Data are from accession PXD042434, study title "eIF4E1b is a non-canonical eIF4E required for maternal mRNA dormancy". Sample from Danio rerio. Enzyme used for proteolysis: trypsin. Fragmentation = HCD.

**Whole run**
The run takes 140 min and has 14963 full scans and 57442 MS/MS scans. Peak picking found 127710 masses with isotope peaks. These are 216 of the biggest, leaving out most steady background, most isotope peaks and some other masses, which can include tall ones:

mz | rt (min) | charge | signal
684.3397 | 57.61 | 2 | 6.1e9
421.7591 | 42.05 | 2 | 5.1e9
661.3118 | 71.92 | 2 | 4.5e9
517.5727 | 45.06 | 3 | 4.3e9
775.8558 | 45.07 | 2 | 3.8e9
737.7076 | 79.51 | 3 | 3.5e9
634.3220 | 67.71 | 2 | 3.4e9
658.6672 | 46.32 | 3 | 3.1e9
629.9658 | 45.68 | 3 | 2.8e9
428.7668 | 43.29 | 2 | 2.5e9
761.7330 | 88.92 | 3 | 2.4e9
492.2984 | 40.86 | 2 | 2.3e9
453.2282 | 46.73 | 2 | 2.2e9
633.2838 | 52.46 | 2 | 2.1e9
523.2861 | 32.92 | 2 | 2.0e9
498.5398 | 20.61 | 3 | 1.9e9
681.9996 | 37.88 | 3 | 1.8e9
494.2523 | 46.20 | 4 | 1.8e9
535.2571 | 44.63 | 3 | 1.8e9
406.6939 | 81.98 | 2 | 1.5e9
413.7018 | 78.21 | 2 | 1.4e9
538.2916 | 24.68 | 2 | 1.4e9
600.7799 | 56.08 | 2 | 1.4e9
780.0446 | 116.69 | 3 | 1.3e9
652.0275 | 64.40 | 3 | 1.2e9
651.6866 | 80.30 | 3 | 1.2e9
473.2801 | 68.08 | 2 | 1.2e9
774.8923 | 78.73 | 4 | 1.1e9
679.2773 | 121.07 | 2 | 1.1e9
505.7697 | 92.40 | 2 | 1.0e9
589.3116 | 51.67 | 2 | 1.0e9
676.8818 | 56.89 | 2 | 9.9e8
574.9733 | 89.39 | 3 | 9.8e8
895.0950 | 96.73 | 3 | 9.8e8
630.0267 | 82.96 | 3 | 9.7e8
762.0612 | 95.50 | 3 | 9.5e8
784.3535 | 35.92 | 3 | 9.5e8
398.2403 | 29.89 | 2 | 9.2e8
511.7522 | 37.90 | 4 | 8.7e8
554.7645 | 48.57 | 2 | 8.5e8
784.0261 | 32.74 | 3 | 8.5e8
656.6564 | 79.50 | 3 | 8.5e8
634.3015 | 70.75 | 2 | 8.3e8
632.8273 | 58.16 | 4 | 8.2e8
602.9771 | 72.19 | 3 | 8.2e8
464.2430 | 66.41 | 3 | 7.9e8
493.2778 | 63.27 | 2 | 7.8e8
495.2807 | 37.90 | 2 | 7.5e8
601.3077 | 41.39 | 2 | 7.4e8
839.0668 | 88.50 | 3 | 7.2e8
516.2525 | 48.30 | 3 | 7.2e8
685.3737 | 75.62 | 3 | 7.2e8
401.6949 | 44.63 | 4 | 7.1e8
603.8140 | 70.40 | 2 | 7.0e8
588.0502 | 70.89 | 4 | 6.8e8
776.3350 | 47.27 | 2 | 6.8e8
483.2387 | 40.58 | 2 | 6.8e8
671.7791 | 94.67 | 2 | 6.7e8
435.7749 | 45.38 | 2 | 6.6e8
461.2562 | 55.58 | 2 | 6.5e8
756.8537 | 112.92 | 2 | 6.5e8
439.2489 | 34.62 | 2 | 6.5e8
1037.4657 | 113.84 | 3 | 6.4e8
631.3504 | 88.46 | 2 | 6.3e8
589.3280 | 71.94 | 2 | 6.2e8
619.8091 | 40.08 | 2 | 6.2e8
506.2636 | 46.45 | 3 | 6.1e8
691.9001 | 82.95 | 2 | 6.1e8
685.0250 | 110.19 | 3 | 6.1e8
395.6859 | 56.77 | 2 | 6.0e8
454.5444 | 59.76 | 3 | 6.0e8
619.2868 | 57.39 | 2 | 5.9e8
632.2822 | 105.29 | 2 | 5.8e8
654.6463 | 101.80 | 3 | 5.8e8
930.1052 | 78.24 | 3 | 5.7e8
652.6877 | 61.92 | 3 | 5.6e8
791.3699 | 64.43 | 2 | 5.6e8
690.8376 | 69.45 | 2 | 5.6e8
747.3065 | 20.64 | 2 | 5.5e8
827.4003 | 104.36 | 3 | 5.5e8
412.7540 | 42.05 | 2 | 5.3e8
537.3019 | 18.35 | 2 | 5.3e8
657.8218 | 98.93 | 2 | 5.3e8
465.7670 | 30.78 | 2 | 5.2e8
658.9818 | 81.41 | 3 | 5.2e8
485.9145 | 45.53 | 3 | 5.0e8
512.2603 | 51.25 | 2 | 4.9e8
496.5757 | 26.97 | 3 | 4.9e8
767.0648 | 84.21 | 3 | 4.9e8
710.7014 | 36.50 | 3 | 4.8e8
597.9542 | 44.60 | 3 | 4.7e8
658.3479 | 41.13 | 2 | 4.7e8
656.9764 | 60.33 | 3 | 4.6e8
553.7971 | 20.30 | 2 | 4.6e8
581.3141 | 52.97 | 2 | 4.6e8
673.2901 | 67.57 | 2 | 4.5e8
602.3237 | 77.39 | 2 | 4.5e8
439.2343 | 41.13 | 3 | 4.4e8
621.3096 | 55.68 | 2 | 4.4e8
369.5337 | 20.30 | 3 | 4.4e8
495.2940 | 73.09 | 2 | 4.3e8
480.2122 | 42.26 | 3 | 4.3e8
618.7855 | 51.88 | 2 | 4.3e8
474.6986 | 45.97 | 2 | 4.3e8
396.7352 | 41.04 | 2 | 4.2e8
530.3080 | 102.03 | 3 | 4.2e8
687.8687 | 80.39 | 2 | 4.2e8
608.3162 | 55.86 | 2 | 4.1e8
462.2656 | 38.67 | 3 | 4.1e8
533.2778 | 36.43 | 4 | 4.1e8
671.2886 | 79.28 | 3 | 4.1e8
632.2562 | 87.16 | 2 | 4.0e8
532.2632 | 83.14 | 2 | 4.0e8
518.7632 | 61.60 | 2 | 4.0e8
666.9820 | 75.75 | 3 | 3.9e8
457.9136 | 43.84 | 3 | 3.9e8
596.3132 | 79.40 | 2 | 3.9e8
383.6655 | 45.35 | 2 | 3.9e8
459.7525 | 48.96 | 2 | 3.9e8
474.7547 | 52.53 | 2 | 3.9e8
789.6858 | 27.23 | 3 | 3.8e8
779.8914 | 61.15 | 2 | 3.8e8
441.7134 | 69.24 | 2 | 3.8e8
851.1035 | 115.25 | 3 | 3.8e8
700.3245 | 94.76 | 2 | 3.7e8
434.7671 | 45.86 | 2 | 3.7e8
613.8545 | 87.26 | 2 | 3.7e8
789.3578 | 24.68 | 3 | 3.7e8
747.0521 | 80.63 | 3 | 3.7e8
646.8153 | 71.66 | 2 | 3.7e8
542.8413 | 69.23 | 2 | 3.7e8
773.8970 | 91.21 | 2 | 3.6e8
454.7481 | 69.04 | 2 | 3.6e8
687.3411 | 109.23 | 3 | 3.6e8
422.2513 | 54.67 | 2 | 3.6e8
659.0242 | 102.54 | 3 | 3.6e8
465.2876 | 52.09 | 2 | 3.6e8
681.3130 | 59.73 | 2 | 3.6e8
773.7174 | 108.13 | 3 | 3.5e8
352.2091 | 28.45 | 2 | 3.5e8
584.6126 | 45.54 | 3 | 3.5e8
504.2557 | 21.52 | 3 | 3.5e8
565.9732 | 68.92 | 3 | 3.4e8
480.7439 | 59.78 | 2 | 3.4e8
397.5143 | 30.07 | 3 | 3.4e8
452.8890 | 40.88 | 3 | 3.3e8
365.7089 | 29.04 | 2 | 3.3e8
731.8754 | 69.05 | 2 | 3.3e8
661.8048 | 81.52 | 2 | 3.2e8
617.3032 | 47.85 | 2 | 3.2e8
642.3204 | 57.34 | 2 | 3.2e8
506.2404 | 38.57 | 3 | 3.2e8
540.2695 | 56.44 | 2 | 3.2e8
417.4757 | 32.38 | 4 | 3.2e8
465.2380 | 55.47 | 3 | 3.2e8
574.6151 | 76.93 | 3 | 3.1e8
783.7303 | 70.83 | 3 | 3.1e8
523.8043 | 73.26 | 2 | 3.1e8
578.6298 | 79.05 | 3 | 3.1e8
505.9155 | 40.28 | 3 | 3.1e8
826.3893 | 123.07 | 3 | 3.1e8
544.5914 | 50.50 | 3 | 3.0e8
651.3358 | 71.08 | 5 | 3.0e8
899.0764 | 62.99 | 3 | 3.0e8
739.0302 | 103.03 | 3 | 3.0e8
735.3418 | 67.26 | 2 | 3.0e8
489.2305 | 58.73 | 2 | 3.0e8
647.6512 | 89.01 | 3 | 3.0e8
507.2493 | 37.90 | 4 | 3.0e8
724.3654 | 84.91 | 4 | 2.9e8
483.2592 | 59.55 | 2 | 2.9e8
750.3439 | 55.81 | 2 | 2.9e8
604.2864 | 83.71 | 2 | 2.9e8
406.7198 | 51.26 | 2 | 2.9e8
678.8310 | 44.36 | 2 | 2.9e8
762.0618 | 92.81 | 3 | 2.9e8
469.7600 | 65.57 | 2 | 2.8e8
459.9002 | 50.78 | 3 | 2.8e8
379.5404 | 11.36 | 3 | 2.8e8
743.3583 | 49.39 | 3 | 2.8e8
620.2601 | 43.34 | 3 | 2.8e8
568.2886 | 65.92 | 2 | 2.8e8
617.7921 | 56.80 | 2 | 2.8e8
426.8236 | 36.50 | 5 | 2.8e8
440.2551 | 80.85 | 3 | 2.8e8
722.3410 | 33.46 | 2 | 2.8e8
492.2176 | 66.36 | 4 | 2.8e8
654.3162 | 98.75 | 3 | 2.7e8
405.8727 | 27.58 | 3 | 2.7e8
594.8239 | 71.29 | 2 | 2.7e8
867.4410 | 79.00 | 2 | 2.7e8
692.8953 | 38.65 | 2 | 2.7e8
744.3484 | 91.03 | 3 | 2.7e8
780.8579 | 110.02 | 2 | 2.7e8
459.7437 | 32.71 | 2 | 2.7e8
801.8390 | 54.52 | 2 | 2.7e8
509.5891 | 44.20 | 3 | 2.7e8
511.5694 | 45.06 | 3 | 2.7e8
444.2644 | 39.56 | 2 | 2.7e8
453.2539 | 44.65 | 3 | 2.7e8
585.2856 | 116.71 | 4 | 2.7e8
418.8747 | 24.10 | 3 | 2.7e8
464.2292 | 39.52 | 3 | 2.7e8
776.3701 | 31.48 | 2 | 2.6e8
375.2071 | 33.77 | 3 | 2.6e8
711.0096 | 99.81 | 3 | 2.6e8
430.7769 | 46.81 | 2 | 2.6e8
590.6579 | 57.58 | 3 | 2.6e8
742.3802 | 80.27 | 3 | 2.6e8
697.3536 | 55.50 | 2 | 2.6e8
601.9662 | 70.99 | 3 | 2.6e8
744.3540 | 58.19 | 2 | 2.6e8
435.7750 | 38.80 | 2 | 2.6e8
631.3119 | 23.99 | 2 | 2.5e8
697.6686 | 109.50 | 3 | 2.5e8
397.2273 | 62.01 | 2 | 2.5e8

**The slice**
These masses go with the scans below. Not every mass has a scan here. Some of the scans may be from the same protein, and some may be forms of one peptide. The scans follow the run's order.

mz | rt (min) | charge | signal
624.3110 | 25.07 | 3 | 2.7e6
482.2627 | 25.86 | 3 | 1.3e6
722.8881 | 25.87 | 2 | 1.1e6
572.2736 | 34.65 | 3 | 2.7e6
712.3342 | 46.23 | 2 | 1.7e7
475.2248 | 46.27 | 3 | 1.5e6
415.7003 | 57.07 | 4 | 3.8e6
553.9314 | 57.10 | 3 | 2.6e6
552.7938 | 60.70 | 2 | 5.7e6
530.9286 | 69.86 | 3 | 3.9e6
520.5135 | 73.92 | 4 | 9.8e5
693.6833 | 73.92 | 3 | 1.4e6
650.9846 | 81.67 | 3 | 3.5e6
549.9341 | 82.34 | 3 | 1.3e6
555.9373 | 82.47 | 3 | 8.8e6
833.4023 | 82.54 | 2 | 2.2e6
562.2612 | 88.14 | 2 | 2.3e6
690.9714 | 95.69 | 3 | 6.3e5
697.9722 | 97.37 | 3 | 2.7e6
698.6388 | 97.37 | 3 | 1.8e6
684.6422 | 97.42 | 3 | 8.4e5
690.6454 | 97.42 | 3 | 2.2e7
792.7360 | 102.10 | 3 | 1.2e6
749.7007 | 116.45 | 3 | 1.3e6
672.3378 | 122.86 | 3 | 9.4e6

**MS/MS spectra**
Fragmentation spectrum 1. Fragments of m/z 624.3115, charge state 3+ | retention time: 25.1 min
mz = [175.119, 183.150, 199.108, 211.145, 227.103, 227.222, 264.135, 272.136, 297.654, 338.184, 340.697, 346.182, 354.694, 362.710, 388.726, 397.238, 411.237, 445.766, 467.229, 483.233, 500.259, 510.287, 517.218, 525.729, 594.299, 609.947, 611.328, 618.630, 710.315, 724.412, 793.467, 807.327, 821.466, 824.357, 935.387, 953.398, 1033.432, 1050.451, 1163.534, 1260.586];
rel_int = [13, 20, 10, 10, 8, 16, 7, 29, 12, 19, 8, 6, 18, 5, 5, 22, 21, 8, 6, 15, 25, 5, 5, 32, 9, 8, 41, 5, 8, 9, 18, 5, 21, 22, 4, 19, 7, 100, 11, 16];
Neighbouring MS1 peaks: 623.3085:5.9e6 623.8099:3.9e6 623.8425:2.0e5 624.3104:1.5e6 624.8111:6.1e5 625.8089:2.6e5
Matched peaks: y1 = 175.119; internal PL-CO = 183.150; internal PE-CO = 199.108; internal PL = 211.145; internal PE = 227.103; b2 = 272.136; b5-NH3++ = 297.654; y2 = 338.184; b6-NH3++ = 346.182; b6++ = 354.694; b7++ = 411.237; y3 = 467.229; b4 = 483.233; y8-NH3++ = 517.218; y8++ = 525.729; b5-NH3 = 594.299; b5 = 611.328; prec-NH3+++ = 618.630; y5 = 710.315; a7 = 793.467; y6-NH3 = 807.327; b7 = 821.466; y6 = 824.357; y7-H2O = 935.387; y7 = 953.398; y8-NH3 = 1033.432; y8 = 1050.451; y9 = 1163.534; y10 = 1260.586
Sequence: RDPNKPLPENNEEYR, 90%

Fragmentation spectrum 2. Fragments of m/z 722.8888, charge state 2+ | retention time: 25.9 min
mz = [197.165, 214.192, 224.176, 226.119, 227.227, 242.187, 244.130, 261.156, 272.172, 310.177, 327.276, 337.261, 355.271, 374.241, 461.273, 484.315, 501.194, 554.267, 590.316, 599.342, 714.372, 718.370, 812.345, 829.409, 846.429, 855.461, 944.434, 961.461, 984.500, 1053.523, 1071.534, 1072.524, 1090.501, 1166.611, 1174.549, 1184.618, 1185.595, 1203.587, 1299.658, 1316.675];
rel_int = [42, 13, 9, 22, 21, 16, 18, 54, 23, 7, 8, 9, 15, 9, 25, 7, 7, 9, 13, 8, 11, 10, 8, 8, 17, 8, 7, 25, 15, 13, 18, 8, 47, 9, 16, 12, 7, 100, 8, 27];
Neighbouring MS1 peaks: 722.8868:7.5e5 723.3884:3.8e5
Matched peaks: a2 = 214.192; b2-H2O = 224.176; b2 = 242.187; y2-NH3 = 244.130; y2 = 261.156; a3 = 327.276; b3-H2O = 337.261; b3 = 355.271; y3 = 374.241; y4 = 461.273; b4 = 484.315; internal EDQQ = 501.194; y5 = 590.316; b5 = 599.342; prec-NH3++ = 714.372; y6 = 718.370; y7-NH3 = 829.409; y7 = 846.429; b7 = 855.461; y8-NH3 = 944.434; y8 = 961.461; b8 = 984.500; b9-H2O = 1053.523; b9 = 1071.534; y9 = 1090.501; b10-H2O = 1166.611; b10 = 1184.618; y10 = 1203.587; y11 = 1316.675
Sequence: KIIEDQQESINK, 99%

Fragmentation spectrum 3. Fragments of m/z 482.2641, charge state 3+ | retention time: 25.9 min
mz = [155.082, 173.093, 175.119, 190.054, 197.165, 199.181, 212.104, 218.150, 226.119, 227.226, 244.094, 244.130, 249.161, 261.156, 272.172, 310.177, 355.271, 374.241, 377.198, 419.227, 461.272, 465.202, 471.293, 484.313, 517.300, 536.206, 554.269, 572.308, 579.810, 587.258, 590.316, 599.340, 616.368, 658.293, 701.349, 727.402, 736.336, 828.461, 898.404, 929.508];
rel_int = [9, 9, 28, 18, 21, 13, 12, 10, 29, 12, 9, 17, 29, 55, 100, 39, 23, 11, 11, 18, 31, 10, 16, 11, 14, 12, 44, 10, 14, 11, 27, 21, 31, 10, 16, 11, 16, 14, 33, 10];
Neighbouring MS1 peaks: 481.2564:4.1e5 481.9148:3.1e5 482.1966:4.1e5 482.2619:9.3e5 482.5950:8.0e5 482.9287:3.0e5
The same neutral mass as scan 2, at another charge and at about the same time. The peaks in common include that scan's b3, b4, b5, y2, y3, y4 and y5.
Matched peaks: y2-NH3 = 244.130; y2 = 261.156; b3 = 355.271; y3 = 374.241; b7-H2O++ = 419.227; y4 = 461.272; b4 = 484.313; y5-H2O = 572.308; y5 = 590.316; b5 = 599.340; y6-NH3 = 701.349; b6 = 727.402
Sequence: KIIEDQQESINK, 90%

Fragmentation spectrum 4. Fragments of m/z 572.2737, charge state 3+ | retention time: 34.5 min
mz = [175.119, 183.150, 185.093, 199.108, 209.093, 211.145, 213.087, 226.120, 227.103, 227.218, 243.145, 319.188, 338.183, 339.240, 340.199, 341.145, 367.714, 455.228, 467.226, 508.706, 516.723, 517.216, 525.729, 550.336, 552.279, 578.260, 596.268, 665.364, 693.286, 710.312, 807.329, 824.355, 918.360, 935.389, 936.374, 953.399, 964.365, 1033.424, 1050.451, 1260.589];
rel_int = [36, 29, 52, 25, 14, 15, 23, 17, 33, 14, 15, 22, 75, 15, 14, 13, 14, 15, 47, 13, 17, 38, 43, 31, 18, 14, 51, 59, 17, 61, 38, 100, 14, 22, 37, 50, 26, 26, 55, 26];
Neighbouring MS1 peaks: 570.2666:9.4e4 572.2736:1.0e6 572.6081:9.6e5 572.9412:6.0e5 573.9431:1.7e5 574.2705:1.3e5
Relative to scan 1, this peptide measures about 156.11 Da lighter. The peaks in common include that scan's y2, y3, y5, y6, y7, y8, y8++ and y10. Shifted by that mass: that scan's b7 to 665.364 (b6 here).
Matched peaks: y1 = 175.119; internal PL-CO = 183.150; a2 = 185.093; internal PE-CO = 199.108; internal PE-H2O = 209.093; internal PL = 211.145; b2 = 213.087; internal PE = 227.103; internal NK = 243.145; y2 = 338.183; internal KPL = 339.240; internal PNK = 340.199; internal PEN = 341.145; b4 = 455.228; y3 = 467.226; y8-H2O++ = 516.723; y8-NH3++ = 517.216; y8++ = 525.729; internal PNKPL = 550.336; b5 = 552.279; y4-H2O = 578.260; y4 = 596.268; b6 = 665.364; y5-NH3 = 693.286; y5 = 710.312; y6-NH3 = 807.329; y6 = 824.355; y7-H2O = 935.389; y7-NH3 = 936.374; y7 = 953.399; y8-NH3 = 1033.424; y8 = 1050.451; y10 = 1260.589
Sequence: DPNKPLPENNEEYR, 99%

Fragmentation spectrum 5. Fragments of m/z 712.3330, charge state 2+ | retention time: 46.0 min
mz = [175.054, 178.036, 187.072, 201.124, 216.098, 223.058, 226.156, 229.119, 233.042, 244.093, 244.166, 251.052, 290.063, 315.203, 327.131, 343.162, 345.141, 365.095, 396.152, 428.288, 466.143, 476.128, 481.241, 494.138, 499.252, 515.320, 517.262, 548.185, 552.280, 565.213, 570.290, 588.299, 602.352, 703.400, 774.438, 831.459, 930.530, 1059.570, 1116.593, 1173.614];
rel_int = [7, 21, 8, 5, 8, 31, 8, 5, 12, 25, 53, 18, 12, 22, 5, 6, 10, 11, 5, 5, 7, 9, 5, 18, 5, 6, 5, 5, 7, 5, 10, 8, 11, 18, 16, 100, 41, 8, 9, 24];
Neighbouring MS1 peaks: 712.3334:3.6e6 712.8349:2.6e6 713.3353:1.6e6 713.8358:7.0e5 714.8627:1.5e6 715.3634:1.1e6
Matched peaks: internal GE = 187.072; internal SL = 201.124; internal TGG = 216.098; a2 = 223.058; y2-H2O = 226.156; internal EV = 229.119; b2-H2O = 233.042; internal GGE = 244.093; y2 = 244.166; b2 = 251.052; b3-H2O = 290.063; y3 = 315.203; internal GGEV = 343.162; internal TGGE = 345.141; b4 = 365.095; y4 = 428.288; a5 = 466.143; b5-H2O = 476.128; b5 = 494.138; y5 = 515.320; y6 = 602.352; y7 = 703.400; y8 = 774.438; y9 = 831.459; y10 = 930.530; y11 = 1059.570; y12 = 1116.593; y13 = 1173.614
Sequence: C[+45.9877]TGGEVGATSSLAPK, 90%

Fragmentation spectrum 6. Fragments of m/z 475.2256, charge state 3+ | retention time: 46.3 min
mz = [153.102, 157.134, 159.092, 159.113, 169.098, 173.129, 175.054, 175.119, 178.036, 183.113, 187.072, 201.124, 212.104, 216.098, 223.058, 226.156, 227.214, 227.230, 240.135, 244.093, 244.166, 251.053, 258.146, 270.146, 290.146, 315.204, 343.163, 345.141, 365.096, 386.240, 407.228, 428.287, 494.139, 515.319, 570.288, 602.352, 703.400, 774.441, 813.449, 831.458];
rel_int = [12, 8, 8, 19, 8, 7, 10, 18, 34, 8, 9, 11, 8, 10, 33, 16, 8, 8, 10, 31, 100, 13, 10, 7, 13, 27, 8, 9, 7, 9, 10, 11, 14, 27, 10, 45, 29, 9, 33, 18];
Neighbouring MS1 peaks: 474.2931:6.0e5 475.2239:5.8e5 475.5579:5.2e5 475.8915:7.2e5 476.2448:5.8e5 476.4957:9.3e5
The same neutral mass as scan 5, at another charge and at about the same time. Shared peaks include scan 5's y2, y3, y4, y5, y6, y7, y8 and y9.
Matched peaks: internal AP = 169.098; internal SL-CO = 173.129; internal SL-H2O = 183.113; internal GE = 187.072; internal SL = 201.124; internal TGG = 216.098; a2 = 223.058; y2-H2O = 226.156; internal GGE = 244.093; y2 = 244.166; b2 = 251.053; y3 = 315.204; internal GGEV = 343.163; internal TGGE = 345.141; b4 = 365.096; y9-H2O++ = 407.228; y4 = 428.287; b5 = 494.139; y5 = 515.319; y6 = 602.352; y7 = 703.400; y8 = 774.441; y9-H2O = 813.449; y9 = 831.458
Sequence: C[+45.9877]TGGEVGATSSLAPK, 90%

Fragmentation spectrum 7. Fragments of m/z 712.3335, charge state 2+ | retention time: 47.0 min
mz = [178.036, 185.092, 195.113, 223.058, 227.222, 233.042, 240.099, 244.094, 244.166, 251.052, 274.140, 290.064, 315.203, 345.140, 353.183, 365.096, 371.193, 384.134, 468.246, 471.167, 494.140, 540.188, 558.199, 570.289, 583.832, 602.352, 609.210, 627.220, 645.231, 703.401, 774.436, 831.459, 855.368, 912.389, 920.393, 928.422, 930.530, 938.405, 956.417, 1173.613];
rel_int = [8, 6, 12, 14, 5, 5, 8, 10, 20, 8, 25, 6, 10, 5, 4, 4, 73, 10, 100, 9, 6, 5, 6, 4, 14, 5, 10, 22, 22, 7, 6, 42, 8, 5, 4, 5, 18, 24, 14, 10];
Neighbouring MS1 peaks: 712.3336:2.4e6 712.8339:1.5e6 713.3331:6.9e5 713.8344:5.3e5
The same precursor as scan 5. The peaks in common include scan 5's y2, y3, y6, y7, y8, y9, y10 and y13.
Matched peaks: a2 = 223.058; b2-H2O = 233.042; internal GGE = 244.094; y2 = 244.166; b2 = 251.052; b3-H2O = 290.064; y3 = 315.203; internal TGGE = 345.140; b4 = 365.096; b5 = 494.140; y6 = 602.352; y7 = 703.401; y8 = 774.436; y9 = 831.459; y10 = 930.530; y13 = 1173.613
Sequence: C[+45.9877]TGGEVGATSSLAPK, 90%

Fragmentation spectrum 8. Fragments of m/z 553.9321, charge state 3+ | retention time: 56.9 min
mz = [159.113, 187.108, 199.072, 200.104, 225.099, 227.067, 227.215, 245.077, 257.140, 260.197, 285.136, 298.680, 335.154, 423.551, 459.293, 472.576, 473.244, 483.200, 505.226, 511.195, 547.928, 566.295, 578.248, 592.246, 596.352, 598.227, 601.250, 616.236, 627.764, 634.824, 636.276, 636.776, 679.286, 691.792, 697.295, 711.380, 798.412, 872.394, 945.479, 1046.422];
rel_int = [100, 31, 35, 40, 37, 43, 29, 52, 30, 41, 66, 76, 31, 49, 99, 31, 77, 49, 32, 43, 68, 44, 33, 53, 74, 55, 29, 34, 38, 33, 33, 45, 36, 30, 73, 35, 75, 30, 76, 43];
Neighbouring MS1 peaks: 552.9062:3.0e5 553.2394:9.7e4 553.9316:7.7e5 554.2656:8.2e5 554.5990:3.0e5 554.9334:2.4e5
Matched peaks: internal SV-CO = 159.113; internal SV = 187.108; internal AQ = 200.104; internal HS = 225.099; b2-H2O = 227.067; b2 = 245.077; internal FH-CO = 257.140; y2 = 260.197; internal FH = 285.136; y5++ = 298.680; y11+++ = 423.551; y4 = 459.293; y12+++ = 472.576; y8++ = 473.244; b4-H2O = 511.195; prec-H2O+++ = 547.928; y10++ = 566.295; b10-H2O++ = 592.246; y5 = 596.352; b5-H2O = 598.227; b10++ = 601.250; b5 = 616.236; b11-H2O++ = 627.764; y11++ = 634.824; b12-H2O++ = 691.792; b6-H2O = 697.295; y6 = 711.380; y7 = 798.412; y8 = 945.479; b9-H2O = 1046.422
Sequence: EDFHSVFSDHAQIK, 99%

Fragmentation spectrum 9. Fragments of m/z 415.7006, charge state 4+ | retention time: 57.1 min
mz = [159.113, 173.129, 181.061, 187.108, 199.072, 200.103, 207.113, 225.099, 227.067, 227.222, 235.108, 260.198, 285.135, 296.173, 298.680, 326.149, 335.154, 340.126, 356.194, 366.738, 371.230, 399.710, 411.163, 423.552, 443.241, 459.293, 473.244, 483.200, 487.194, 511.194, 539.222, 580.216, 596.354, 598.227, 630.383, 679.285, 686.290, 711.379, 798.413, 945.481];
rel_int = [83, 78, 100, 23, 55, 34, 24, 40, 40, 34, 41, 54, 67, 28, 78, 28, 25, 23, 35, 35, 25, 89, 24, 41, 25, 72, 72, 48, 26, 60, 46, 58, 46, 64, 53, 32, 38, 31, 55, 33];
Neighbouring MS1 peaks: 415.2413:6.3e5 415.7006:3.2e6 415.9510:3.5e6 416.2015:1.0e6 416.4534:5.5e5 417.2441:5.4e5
The same neutral mass as scan 8, at another charge and at about the same time. Shared peaks include scan 8's y4, y5, y5++, y6, y7, y8, y8++ and y11+++.
Matched peaks: internal SV-CO = 159.113; internal SV = 187.108; internal AQ = 200.103; internal FS-CO = 207.113; internal HS = 225.099; b2-H2O = 227.067; internal FS = 235.108; y2 = 260.198; internal FH = 285.135; y5++ = 298.680; internal SDH = 340.126; y6++ = 356.194; y3-NH3 = 371.230; y7++ = 399.710; internal SDHA = 411.163; y11+++ = 423.552; y4 = 459.293; y8++ = 473.244; internal DFHS = 487.194; b4-H2O = 511.194; y5 = 596.354; b5-H2O = 598.227; y6 = 711.379; y7 = 798.413; y8 = 945.481
Sequence: EDFHSVFSDHAQIK, 99%

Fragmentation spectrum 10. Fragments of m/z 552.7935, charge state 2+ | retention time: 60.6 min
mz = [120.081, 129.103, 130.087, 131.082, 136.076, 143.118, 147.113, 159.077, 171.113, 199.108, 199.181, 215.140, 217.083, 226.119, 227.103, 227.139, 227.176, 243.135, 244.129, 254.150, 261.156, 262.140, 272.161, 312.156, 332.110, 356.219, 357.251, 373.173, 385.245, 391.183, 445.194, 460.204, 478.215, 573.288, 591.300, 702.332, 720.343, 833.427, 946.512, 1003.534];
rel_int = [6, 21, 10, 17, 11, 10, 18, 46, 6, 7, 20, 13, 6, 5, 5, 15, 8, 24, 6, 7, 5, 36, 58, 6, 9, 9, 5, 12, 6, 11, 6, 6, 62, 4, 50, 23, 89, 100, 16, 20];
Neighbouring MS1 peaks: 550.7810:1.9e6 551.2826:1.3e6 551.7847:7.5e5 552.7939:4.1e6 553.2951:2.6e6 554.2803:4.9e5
Matched peaks: y1-H2O = 129.103; y1-NH3 = 130.087; a2 = 131.082; internal GL-CO = 143.118; y1 = 147.113; b2 = 159.077; internal GL = 171.113; internal LL-CO = 199.181; internal LE-CO = 215.140; internal SE = 217.083; internal LL = 227.176; internal LE = 243.135; y2-H2O = 244.129; b3-H2O = 254.150; y2 = 262.140; b3 = 272.161; internal SED = 332.110; internal LLE = 356.219; a4 = 357.251; y3-H2O = 373.173; b4 = 385.245; y3 = 391.183; internal ISED = 445.194; y4-H2O = 460.204; y4 = 478.215; y5-H2O = 573.288; y5 = 591.300; y6-H2O = 702.332; y6 = 720.343; y7 = 833.427; y8 = 946.512; y9 = 1003.534
Sequence: TGLLEISEDK, 99%

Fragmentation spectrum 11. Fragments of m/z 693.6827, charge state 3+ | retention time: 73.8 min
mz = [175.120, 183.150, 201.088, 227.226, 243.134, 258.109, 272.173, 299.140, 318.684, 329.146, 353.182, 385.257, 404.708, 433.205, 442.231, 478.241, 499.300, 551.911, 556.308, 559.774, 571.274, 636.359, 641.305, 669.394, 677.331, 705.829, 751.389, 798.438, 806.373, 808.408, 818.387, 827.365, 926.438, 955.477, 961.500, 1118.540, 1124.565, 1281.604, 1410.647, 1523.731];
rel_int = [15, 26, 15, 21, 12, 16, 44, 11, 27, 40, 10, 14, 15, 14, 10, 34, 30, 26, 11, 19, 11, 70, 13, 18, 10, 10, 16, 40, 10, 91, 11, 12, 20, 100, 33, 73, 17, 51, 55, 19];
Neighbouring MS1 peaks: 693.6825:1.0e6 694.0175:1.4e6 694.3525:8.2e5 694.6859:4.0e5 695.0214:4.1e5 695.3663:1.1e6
Matched peaks: y1 = 175.120; internal AE = 201.088; internal IE = 243.134; internal EQ = 258.109; y2 = 272.173; y5++ = 318.684; internal AEQ = 329.146; y3 = 385.257; y7++ = 404.708; internal AEQI = 442.231; y8++ = 478.241; y4 = 499.300; b5 = 556.308; y9++ = 559.774; y5 = 636.359; y10++ = 641.305; b6 = 669.394; y11++ = 705.829; y6 = 751.389; b7 = 798.438; y7 = 808.408; y15++ = 926.438; y8 = 955.477; b8 = 961.500; y9 = 1118.540; b9 = 1124.565; y10 = 1281.604; y11 = 1410.647; y12 = 1523.731
Sequence: KVAEQIEYYFGDHNLPR, 99%

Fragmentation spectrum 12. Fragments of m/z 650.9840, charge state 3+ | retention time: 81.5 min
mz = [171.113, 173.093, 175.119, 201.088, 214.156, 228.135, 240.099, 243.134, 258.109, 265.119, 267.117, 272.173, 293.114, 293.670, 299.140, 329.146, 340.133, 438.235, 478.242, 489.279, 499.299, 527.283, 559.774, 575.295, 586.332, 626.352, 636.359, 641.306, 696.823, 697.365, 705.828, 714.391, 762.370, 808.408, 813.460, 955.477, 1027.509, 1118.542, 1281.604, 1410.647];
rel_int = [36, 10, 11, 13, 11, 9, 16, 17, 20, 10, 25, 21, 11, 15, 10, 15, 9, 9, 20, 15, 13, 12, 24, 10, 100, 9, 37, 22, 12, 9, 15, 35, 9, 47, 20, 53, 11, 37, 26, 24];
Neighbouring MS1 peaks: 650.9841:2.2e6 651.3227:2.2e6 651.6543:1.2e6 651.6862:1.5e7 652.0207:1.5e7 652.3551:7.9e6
Relative to scan 11, this peptide measures about 128.10 Da lighter. Recurring here: that scan's y8, y8++, y9, y9++, y10, y10++, y11 and y11++.
Matched peaks: b2 = 171.113; internal AE-CO = 173.093; y1 = 175.119; internal AE = 201.088; internal NL = 228.135; internal EQ-H2O = 240.099; internal IE = 243.134; internal EQ = 258.109; internal EY-CO = 265.119; y2 = 272.173; internal EY = 293.114; internal AEQ = 329.146; y8++ = 478.242; y4 = 499.299; y9++ = 559.774; y5 = 636.359; y10++ = 641.306; y11-H2O++ = 696.823; y11++ = 705.828; y12++ = 762.370; y7 = 808.408; y8 = 955.477; y9 = 1118.542; y10 = 1281.604; y11 = 1410.647
Sequence: VAEQIEYYFGDHNLPR, 99%

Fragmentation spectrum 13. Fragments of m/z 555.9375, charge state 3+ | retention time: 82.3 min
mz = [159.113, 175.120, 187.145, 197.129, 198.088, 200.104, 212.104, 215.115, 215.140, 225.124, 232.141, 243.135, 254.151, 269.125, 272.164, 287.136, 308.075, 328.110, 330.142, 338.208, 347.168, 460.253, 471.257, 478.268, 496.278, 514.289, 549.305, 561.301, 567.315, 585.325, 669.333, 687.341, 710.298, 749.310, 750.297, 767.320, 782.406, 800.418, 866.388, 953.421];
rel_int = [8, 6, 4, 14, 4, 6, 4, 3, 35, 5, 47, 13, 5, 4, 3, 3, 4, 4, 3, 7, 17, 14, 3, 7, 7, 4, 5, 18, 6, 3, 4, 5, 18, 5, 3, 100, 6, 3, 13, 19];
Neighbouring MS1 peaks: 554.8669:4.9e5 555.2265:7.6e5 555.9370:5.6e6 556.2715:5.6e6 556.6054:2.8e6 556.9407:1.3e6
Matched peaks: y1 = 175.120; internal AQ = 200.104; y2-NH3 = 215.115; a2 = 215.140; b2-H2O = 225.124; y2 = 232.141; b2 = 243.135; internal LGT-H2O = 254.151; internal AQS-H2O = 269.125; internal LGT = 272.164; internal AQS = 287.136; internal GC[+45.9877]T = 308.075; y3-NH3 = 330.142; b3-H2O = 338.208; y3 = 347.168; y4 = 460.253; b5-H2O = 496.278; b5 = 514.289; y5 = 561.301; b6-H2O = 567.315; b6 = 585.325; y6 = 710.298; y7-H2O = 749.310; y7-NH3 = 750.297; y7 = 767.320; b8-H2O = 782.406; b8 = 800.418; y8 = 866.388; y9 = 953.421
Sequence: EILGTAQSVGC[+45.9877]TIDGR, 90%

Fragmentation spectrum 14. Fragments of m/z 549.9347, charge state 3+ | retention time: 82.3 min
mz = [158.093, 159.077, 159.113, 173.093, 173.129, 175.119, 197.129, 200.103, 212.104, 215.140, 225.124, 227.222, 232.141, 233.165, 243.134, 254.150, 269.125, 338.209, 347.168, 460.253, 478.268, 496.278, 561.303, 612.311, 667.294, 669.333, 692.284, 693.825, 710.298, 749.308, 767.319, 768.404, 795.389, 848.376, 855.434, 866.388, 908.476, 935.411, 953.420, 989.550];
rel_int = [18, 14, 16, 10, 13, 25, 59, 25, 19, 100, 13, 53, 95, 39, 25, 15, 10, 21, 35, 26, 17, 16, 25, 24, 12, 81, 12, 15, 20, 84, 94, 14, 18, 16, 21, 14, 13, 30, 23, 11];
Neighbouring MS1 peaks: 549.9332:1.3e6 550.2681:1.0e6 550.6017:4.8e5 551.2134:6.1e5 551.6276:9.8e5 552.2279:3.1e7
Matched peaks: none made
Sequence: no confident match

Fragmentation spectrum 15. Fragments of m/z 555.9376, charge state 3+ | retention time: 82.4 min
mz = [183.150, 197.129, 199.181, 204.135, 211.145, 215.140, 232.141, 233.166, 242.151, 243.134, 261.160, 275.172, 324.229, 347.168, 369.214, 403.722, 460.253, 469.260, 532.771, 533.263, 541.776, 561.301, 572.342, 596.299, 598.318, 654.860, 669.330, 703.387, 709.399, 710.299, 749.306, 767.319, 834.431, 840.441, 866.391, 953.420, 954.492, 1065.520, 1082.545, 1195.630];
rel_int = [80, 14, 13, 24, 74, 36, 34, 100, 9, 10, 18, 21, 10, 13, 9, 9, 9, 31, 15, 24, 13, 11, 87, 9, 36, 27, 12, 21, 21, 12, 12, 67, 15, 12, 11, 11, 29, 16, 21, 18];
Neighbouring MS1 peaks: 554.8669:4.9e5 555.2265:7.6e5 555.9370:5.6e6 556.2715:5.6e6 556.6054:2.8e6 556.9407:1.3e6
Same precursor as scan 13 and at about the same time. Shared peaks include scan 13's y2, y3, y4, y5, y6, y7, y8 and y9.
Matched peaks: a2 = 215.140; y2 = 232.141; b2 = 243.134; y3 = 347.168; y4 = 460.253; y5 = 561.301; y6 = 710.299; y7-H2O = 749.306; y7 = 767.319; y8 = 866.391; y9 = 953.420
Sequence: EILGTAQSVGC[+45.9877]TIDGR, 90%
Looks chimeric with: LFPLIQNMHPSLAGK/3 at m/z 555.98, with y2 = 204.135; b2 = 261.160; y3 = 275.172; y6 = 572.342; y7 = 709.399; y8 = 840.441; y9 = 954.492; y10 = 1082.545; y11 = 1195.630

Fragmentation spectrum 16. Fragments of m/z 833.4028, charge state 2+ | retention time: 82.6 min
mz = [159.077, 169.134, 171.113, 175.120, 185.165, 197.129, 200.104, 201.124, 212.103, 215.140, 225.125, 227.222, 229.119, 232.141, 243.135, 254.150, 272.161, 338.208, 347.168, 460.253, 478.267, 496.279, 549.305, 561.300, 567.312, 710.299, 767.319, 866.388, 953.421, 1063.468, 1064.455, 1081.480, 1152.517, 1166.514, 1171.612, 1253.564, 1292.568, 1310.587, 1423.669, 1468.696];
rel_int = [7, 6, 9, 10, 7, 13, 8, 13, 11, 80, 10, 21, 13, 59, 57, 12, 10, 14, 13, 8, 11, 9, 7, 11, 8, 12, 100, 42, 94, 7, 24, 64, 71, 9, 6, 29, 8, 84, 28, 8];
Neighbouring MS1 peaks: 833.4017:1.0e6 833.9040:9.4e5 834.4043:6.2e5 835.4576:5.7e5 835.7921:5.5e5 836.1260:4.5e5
Same neutral mass as scan 15, at another charge and at about the same time. Recurring here: that scan's y2, y3, y4, y5, y6, y7, y8 and y9.
Matched peaks: internal GT = 159.077; internal LG = 171.113; y1 = 175.120; internal AQ = 200.104; internal ID-CO = 201.124; a2 = 215.140; b2-H2O = 225.125; internal ID = 229.119; y2 = 232.141; b2 = 243.135; internal LGT-H2O = 254.150; internal LGT = 272.161; b3-H2O = 338.208; y3 = 347.168; y4 = 460.253; b5-H2O = 496.279; y5 = 561.300; b6-H2O = 567.312; y6 = 710.299; y7 = 767.319; y8 = 866.388; y9 = 953.421; y10-H2O = 1063.468; y10-NH3 = 1064.455; y10 = 1081.480; y11 = 1152.517; y12 = 1253.564; y13-H2O = 1292.568; y13 = 1310.587; y14 = 1423.669
Sequence: EILGTAQSVGC[+45.9877]TIDGR, 90%

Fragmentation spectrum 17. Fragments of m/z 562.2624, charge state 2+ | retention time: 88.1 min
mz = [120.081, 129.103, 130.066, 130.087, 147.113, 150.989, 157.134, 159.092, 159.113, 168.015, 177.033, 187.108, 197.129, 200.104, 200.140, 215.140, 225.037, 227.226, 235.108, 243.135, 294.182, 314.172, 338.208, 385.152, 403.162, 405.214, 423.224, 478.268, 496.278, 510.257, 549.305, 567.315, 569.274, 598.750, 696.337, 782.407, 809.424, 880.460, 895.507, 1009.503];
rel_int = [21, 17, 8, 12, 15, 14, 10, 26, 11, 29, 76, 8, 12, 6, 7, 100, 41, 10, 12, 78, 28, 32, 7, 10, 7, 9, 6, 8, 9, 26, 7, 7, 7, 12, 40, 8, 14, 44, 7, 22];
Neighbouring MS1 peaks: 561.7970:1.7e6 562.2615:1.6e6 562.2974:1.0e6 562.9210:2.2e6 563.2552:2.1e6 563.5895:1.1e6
Relative to scan 13, the neutral mass is about 542.28 Da lighter. Recurring here: that scan's b2. Shifted by that mass: that scan's y6 to 168.015 (y1 here), y7 to 225.037 (y2 here).
Matched peaks: y1 = 168.015; a2 = 215.140; y2 = 225.037; b2 = 243.135; b3-H2O = 338.208; b5-H2O = 496.278; b6-H2O = 567.315; b8-H2O = 782.407
Sequence: EILGTAQSVGC[+45.9877], 70%; else something unlisted, 30%

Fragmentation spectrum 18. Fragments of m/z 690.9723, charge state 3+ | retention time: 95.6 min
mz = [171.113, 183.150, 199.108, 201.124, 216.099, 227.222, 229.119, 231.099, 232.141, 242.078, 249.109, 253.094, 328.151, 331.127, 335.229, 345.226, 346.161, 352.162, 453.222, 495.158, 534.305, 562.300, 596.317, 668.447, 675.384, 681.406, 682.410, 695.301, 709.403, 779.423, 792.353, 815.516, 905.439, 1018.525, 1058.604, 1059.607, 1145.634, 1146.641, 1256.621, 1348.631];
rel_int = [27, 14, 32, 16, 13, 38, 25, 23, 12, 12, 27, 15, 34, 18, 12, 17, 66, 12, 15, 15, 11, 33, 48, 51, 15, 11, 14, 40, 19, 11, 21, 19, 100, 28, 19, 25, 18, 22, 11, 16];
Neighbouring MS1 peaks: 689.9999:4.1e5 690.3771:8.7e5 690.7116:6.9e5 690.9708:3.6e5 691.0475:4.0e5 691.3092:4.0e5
Matched peaks: a2 = 183.150; internal SGA = 216.099; y2-H2O = 231.099; y2 = 249.109; y3-H2O = 328.151; internal N[+0.9840]SGA = 331.127; y3 = 346.161; internal HDV = 352.162; b8++ = 453.222; y4 = 495.158; a5 = 534.305; b5 = 562.300; b6 = 675.384; b8 = 905.439; b9 = 1018.525; b13 = 1348.631
Sequence: LPHDVIDDIN[+0.9840]SGAVEC[+45.9877]PTE, 85%; else something unlisted, 15%

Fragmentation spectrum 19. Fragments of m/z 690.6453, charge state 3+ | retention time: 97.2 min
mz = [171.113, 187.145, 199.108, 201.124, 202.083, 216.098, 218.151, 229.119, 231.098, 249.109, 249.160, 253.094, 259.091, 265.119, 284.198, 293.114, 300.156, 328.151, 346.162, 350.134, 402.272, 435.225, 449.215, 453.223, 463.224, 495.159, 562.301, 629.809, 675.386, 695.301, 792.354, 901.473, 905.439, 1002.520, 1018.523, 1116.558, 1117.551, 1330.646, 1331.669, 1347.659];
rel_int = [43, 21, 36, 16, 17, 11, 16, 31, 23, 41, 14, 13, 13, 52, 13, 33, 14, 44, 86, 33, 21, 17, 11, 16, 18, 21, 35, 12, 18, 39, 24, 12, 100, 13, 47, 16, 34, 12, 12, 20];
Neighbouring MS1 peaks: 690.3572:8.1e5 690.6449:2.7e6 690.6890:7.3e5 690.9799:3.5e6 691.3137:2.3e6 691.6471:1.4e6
Compared with scan 18, this peptide measures about 0.98 Da lighter. Recurring here: that scan's b5, b6, b8, b8++, b9, y2, y3 and y4. Shifted by that mass: that scan's b13 to 1347.659.
Matched peaks: internal AV = 171.113; internal PT = 199.108; internal ID-CO = 201.124; internal NS = 202.083; internal SGA = 216.098; internal ID = 229.119; y2-H2O = 231.098; y2 = 249.109; internal HD = 253.094; internal AVE = 300.156; y3-H2O = 328.151; y3 = 346.162; internal PHDV = 449.215; b8++ = 453.223; y4 = 495.159; b5 = 562.301; b12-H2O++ = 629.809; b6 = 675.386; b8 = 905.439; b9 = 1018.523; b13 = 1347.659
Sequence: LPHDVIDDINSGAVEC[+45.9877]PTE, 90%

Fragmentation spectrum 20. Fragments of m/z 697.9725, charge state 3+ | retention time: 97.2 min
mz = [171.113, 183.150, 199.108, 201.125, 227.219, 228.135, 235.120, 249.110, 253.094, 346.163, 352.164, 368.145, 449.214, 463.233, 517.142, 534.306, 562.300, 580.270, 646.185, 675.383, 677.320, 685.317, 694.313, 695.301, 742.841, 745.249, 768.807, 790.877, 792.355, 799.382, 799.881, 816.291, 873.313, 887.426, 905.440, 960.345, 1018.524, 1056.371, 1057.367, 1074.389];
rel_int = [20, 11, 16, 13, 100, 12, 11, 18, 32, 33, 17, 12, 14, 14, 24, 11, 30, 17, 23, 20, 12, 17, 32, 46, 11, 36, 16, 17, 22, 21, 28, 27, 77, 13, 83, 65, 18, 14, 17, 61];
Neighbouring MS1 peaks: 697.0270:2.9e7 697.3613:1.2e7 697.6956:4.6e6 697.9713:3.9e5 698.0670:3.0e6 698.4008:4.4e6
Matched peaks: internal AV = 171.113; a2 = 183.150; internal PT = 199.108; internal IN = 228.135; internal PH = 235.120; y2 = 249.110; internal HD = 253.094; y3 = 346.163; internal HDV = 352.164; internal PHDV = 449.214; b4 = 463.233; a5 = 534.306; b5 = 562.300; y5 = 646.185; b6 = 675.383; y6 = 745.249; b15++ = 799.382; b15++ iso1 = 799.881; y7 = 816.291; y8 = 873.313; b8-H2O = 887.426; b8 = 905.440; y9 = 960.345; b9 = 1018.524; y10-H2O = 1056.371; y10-NH3 = 1057.367; y10 = 1074.389
Sequence: LPHDVIDDINSGAVEC[+45.9877]PTE with a sodium ion in place of a proton (+21.982 Da); the site is not settled, 40%; else something unlisted, 60%

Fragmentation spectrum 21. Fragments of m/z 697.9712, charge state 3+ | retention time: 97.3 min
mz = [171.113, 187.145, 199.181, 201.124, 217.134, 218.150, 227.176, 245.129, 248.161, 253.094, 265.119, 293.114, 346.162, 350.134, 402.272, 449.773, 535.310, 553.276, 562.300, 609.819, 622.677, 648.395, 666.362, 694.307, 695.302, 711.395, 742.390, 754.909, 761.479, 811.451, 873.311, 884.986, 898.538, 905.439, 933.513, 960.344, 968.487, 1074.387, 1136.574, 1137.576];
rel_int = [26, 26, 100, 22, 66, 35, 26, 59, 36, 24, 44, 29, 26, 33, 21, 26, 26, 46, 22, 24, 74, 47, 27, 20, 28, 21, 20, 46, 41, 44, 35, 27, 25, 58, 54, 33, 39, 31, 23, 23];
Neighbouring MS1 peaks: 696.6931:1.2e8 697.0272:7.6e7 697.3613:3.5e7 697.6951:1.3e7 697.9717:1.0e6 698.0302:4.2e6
Matched peaks: y3 = 346.162; b5 = 562.300; y8 = 873.311; b8 = 905.439; y9 = 960.344; y10 = 1074.387
Sequence: LPHDVIDDINSGAVEC[+45.9877]PTE, carrying a sodium ion in place of a proton (+21.982 Da) at an undetermined site, 40%; else something unlisted, 60%

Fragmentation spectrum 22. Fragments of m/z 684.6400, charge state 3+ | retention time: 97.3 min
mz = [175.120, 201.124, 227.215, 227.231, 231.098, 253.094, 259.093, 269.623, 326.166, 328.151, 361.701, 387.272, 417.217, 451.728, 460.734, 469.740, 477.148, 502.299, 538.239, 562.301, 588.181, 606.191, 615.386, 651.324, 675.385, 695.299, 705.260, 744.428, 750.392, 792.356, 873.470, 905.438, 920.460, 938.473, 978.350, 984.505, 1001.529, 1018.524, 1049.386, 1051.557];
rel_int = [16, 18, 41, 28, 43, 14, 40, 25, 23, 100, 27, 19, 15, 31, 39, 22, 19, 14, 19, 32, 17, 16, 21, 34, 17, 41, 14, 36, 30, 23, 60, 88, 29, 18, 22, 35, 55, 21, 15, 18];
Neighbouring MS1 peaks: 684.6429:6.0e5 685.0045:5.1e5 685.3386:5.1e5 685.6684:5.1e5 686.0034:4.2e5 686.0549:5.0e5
Matched peaks: y2 = 231.098; y3 = 328.151; y4 = 477.148; b5 = 562.301; y5-H2O = 588.181; y5 = 606.191; b6 = 675.385; y6 = 705.260; b8 = 905.438; b9 = 1018.524
Sequence: LPHDVIDDINSGAVEC[+45.9877]PT[-18.0106]E, 25%; else LPHDVIDDINSGAVEC[+45.9877]PTE[-18.0106], 10%; else something unlisted, 65%
The fragments leave the site open.

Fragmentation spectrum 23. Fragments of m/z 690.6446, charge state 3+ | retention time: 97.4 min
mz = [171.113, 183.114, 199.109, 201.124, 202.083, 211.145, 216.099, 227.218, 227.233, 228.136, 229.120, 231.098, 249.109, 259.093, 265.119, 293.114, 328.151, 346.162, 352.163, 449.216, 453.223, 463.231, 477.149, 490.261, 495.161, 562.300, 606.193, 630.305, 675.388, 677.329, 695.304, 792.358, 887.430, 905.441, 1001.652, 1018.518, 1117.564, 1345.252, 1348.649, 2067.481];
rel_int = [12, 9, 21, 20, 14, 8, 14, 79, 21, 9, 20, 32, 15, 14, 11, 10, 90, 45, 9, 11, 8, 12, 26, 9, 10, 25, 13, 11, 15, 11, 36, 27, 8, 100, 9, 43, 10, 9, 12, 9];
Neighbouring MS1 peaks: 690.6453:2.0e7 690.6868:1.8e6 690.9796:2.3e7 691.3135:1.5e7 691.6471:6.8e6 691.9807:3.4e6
The same precursor as scan 19 and at about the same time. The peaks in common include scan 19's b5, b6, b8, b8++, b9, y2, y3 and y4.
Matched peaks: internal AV = 171.113; internal PT = 199.109; internal ID-CO = 201.124; internal NS = 202.083; b2 = 211.145; internal SGA = 216.099; internal IN = 228.136; internal ID = 229.120; y2-H2O = 231.098; y2 = 249.109; y3-H2O = 328.151; y3 = 346.162; internal HDV = 352.163; internal PHDV = 449.216; b8++ = 453.223; b4 = 463.231; y4-H2O = 477.149; y4 = 495.161; b5 = 562.300; y5-H2O = 606.193; b12-NH3++ = 630.305; b6 = 675.388; internal PHDVID = 677.329; b8-H2O = 887.430; b8 = 905.441; b9 = 1018.518
Sequence: LPHDVIDDINSGAVEC[+45.9877]PTE, 90%

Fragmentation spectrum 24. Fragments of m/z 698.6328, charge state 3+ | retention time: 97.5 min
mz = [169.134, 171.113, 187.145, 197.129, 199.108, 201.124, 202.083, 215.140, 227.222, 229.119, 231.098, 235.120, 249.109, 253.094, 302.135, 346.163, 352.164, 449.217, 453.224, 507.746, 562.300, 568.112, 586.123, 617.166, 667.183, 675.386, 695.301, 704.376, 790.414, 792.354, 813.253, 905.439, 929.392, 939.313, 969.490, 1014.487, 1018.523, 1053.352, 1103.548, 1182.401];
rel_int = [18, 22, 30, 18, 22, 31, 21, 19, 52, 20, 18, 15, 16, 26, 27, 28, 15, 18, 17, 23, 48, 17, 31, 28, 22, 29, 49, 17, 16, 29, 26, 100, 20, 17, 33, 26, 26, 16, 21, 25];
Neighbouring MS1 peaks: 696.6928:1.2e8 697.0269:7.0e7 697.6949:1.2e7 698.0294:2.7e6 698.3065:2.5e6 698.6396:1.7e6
Matched peaks: none made
Sequence: unidentified

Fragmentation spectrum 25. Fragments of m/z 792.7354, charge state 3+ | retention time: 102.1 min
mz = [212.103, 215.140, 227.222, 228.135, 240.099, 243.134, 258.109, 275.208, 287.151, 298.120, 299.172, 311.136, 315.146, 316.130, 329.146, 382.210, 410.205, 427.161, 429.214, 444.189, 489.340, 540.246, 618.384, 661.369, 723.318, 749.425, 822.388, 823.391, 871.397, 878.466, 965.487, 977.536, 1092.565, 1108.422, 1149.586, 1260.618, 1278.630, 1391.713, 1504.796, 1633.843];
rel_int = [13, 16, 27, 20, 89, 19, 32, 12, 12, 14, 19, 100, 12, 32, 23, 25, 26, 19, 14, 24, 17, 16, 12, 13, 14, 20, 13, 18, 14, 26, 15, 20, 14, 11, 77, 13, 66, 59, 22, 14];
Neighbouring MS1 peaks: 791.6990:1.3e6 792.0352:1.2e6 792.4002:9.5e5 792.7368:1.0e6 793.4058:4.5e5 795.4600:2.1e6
Matched peaks: internal TL = 215.140; internal VQ = 228.135; b2-H2O = 240.099; internal EI = 243.134; b2 = 258.109; y2 = 275.208; internal QW-CO = 287.151; internal WE-H2O = 298.120; internal QAV = 299.172; b3-H2O = 311.136; internal QW = 315.146; internal WE = 316.130; b3 = 329.146; b4-H2O = 410.205; internal WEI = 429.214; internal QWE = 444.189; y4 = 489.340; y5 = 618.384; y6 = 749.425; b7 = 871.397; y7 = 878.466; y16-H2O++ = 965.487; y8 = 977.536; y9 = 1092.565; y10 = 1149.586; y11-H2O = 1260.618; y11 = 1278.630; y12 = 1391.713; y13 = 1504.796; y14 = 1633.843
Sequence: EQAVQWEILEGDVEMETLKK via the M+1 peak, 99%

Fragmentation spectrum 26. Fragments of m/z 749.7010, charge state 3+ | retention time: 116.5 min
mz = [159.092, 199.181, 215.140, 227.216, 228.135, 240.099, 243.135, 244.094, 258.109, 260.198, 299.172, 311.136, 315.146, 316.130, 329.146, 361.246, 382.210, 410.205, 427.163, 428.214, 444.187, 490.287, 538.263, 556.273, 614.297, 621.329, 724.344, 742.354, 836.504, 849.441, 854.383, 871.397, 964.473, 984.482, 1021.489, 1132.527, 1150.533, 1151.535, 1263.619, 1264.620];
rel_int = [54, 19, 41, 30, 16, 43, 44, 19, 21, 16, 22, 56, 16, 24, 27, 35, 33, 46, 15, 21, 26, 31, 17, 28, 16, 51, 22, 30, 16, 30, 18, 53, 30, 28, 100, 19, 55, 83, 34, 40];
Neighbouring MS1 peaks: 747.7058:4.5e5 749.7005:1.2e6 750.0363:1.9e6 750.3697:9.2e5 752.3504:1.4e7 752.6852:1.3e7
Matched peaks: W immonium = 159.092; internal TL = 215.140; internal VQ = 228.135; b2-H2O = 240.099; internal EI = 243.135; b2 = 258.109; y2 = 260.198; internal QAV = 299.172; b3-H2O = 311.136; internal QW = 315.146; internal WE = 316.130; b3 = 329.146; y3 = 361.246; b4-H2O = 410.205; b4 = 428.214; internal QWE = 444.187; y4 = 490.287; b5-H2O = 538.263; b5 = 556.273; y5 = 621.329; b6-H2O = 724.344; b6 = 742.354; y7 = 849.441; b7 = 871.397; y8 = 964.473; b8 = 984.482; y9 = 1021.489; y10-H2O = 1132.527; y10 = 1150.533; y11 = 1263.619; y11 iso1 = 1264.620
Sequence: EQAVQWEILEGDVEMETLK, 99%

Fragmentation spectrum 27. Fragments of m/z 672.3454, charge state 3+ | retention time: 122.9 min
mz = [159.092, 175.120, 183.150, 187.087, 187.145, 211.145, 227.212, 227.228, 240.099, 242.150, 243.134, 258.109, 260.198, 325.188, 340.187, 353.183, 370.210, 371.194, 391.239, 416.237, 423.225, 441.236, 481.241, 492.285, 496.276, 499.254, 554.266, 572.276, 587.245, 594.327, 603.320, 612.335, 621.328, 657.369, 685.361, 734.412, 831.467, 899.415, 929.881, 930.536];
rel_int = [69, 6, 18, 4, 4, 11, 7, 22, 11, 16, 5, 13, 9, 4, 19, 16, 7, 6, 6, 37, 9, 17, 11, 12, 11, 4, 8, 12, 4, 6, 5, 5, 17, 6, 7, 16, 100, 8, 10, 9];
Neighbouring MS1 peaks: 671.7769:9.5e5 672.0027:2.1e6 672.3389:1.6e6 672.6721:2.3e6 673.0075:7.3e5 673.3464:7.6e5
Matched peaks: W immonium = 159.092; internal PL-CO = 183.150; internal PL = 211.145; b2-H2O = 240.099; internal QL = 242.150; internal LE = 243.134; b2 = 258.109; y2 = 260.198; internal PLE = 340.187; b3-H2O = 353.183; internal QLQ = 370.210; b3 = 371.194; y3 = 391.239; y7++ = 416.237; internal PLET = 441.236; b4-H2O = 481.241; y4 = 492.285; b4 = 499.254; internal PLETM = 572.276; b5-H2O = 594.327; y5-H2O = 603.320; b5 = 612.335; y5 = 621.328; internal PLETML = 685.361; y6 = 734.412; y7 = 831.467; b8 = 899.415; y8 = 930.536
Sequence: EQLQLDDGWVPLETMLK, 99%

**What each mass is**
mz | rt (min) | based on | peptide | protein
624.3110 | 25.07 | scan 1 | RDPNKPLPENNEEYR | ssb
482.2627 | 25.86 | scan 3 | KIIEDQQESINK | ssb
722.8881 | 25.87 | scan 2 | KIIEDQQESINK | ssb
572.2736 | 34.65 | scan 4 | DPNKPLPENNEEYR | ssb
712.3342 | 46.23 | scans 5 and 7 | C[+45.9877]TGGEVGATSSLAPK | rpl12
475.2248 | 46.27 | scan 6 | C[+45.9877]TGGEVGATSSLAPK | rpl12
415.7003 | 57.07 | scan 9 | EDFHSVFSDHAQIK | ssb
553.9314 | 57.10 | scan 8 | EDFHSVFSDHAQIK | ssb
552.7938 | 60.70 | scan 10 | TGLLEISEDK | ssb
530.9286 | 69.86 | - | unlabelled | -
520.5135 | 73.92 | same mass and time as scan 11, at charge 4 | KVAEQIEYYFGDHNLPR | ssb
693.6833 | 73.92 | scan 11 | KVAEQIEYYFGDHNLPR | ssb
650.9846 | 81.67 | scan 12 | VAEQIEYYFGDHNLPR | ssb
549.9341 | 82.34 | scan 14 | unlabelled | -
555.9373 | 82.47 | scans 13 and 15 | EILGTAQSVGC[+45.9877]TIDGR | rpl12
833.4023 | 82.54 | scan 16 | EILGTAQSVGC[+45.9877]TIDGR | rpl12
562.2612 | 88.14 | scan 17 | EILGTAQSVGC[+45.9877] (uncertain) | rpl12, if the peptide is right
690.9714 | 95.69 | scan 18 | LPHDVIDDIN[+0.9840]SGAVEC[+45.9877]PTE | rpl12
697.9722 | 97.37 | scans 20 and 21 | LPHDVIDDINSGAVEC[+45.9877]PTE with a sodium ion in place of a proton (+21.982 Da) (unlocalised) (only a guess) | rpl12, if the peptide is right
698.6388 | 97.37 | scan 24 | unlabelled | -
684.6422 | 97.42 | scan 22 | LPHDVIDDINSGAVEC[+45.9877]PT[-18.0106]E (only a guess) | rpl12, if the peptide is right
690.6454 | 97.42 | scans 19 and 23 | LPHDVIDDINSGAVEC[+45.9877]PTE | rpl12
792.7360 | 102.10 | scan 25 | EQAVQWEILEGDVEMETLKK via the M+1 peak | ssb
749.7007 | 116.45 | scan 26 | EQAVQWEILEGDVEMETLK | ssb
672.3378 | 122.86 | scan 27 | EQLQLDDGWVPLETMLK | ssb

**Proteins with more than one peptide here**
- Scans 1, 2, 3, 4, 8, 9, 10, 11, 12, 25, 26 and 27: 10 peptides of Lupus La protein isoform X1 (ssb, A0AC58JQB7). These scans cover residues 97-113, 119-135, 158-167, 172-186, 328-341 and 380-410 of its 485 residues.
- Scans 5, 6, 7, 13, 15, 16, 18, 19 and 23: 3 peptides of Large ribosomal subunit protein uL11 (rpl12, Q7ZUG1). These scans cover residues 17-31 and 131-165 of its 165 residues. Scans 17, 20, 21 and 22 may belong here too.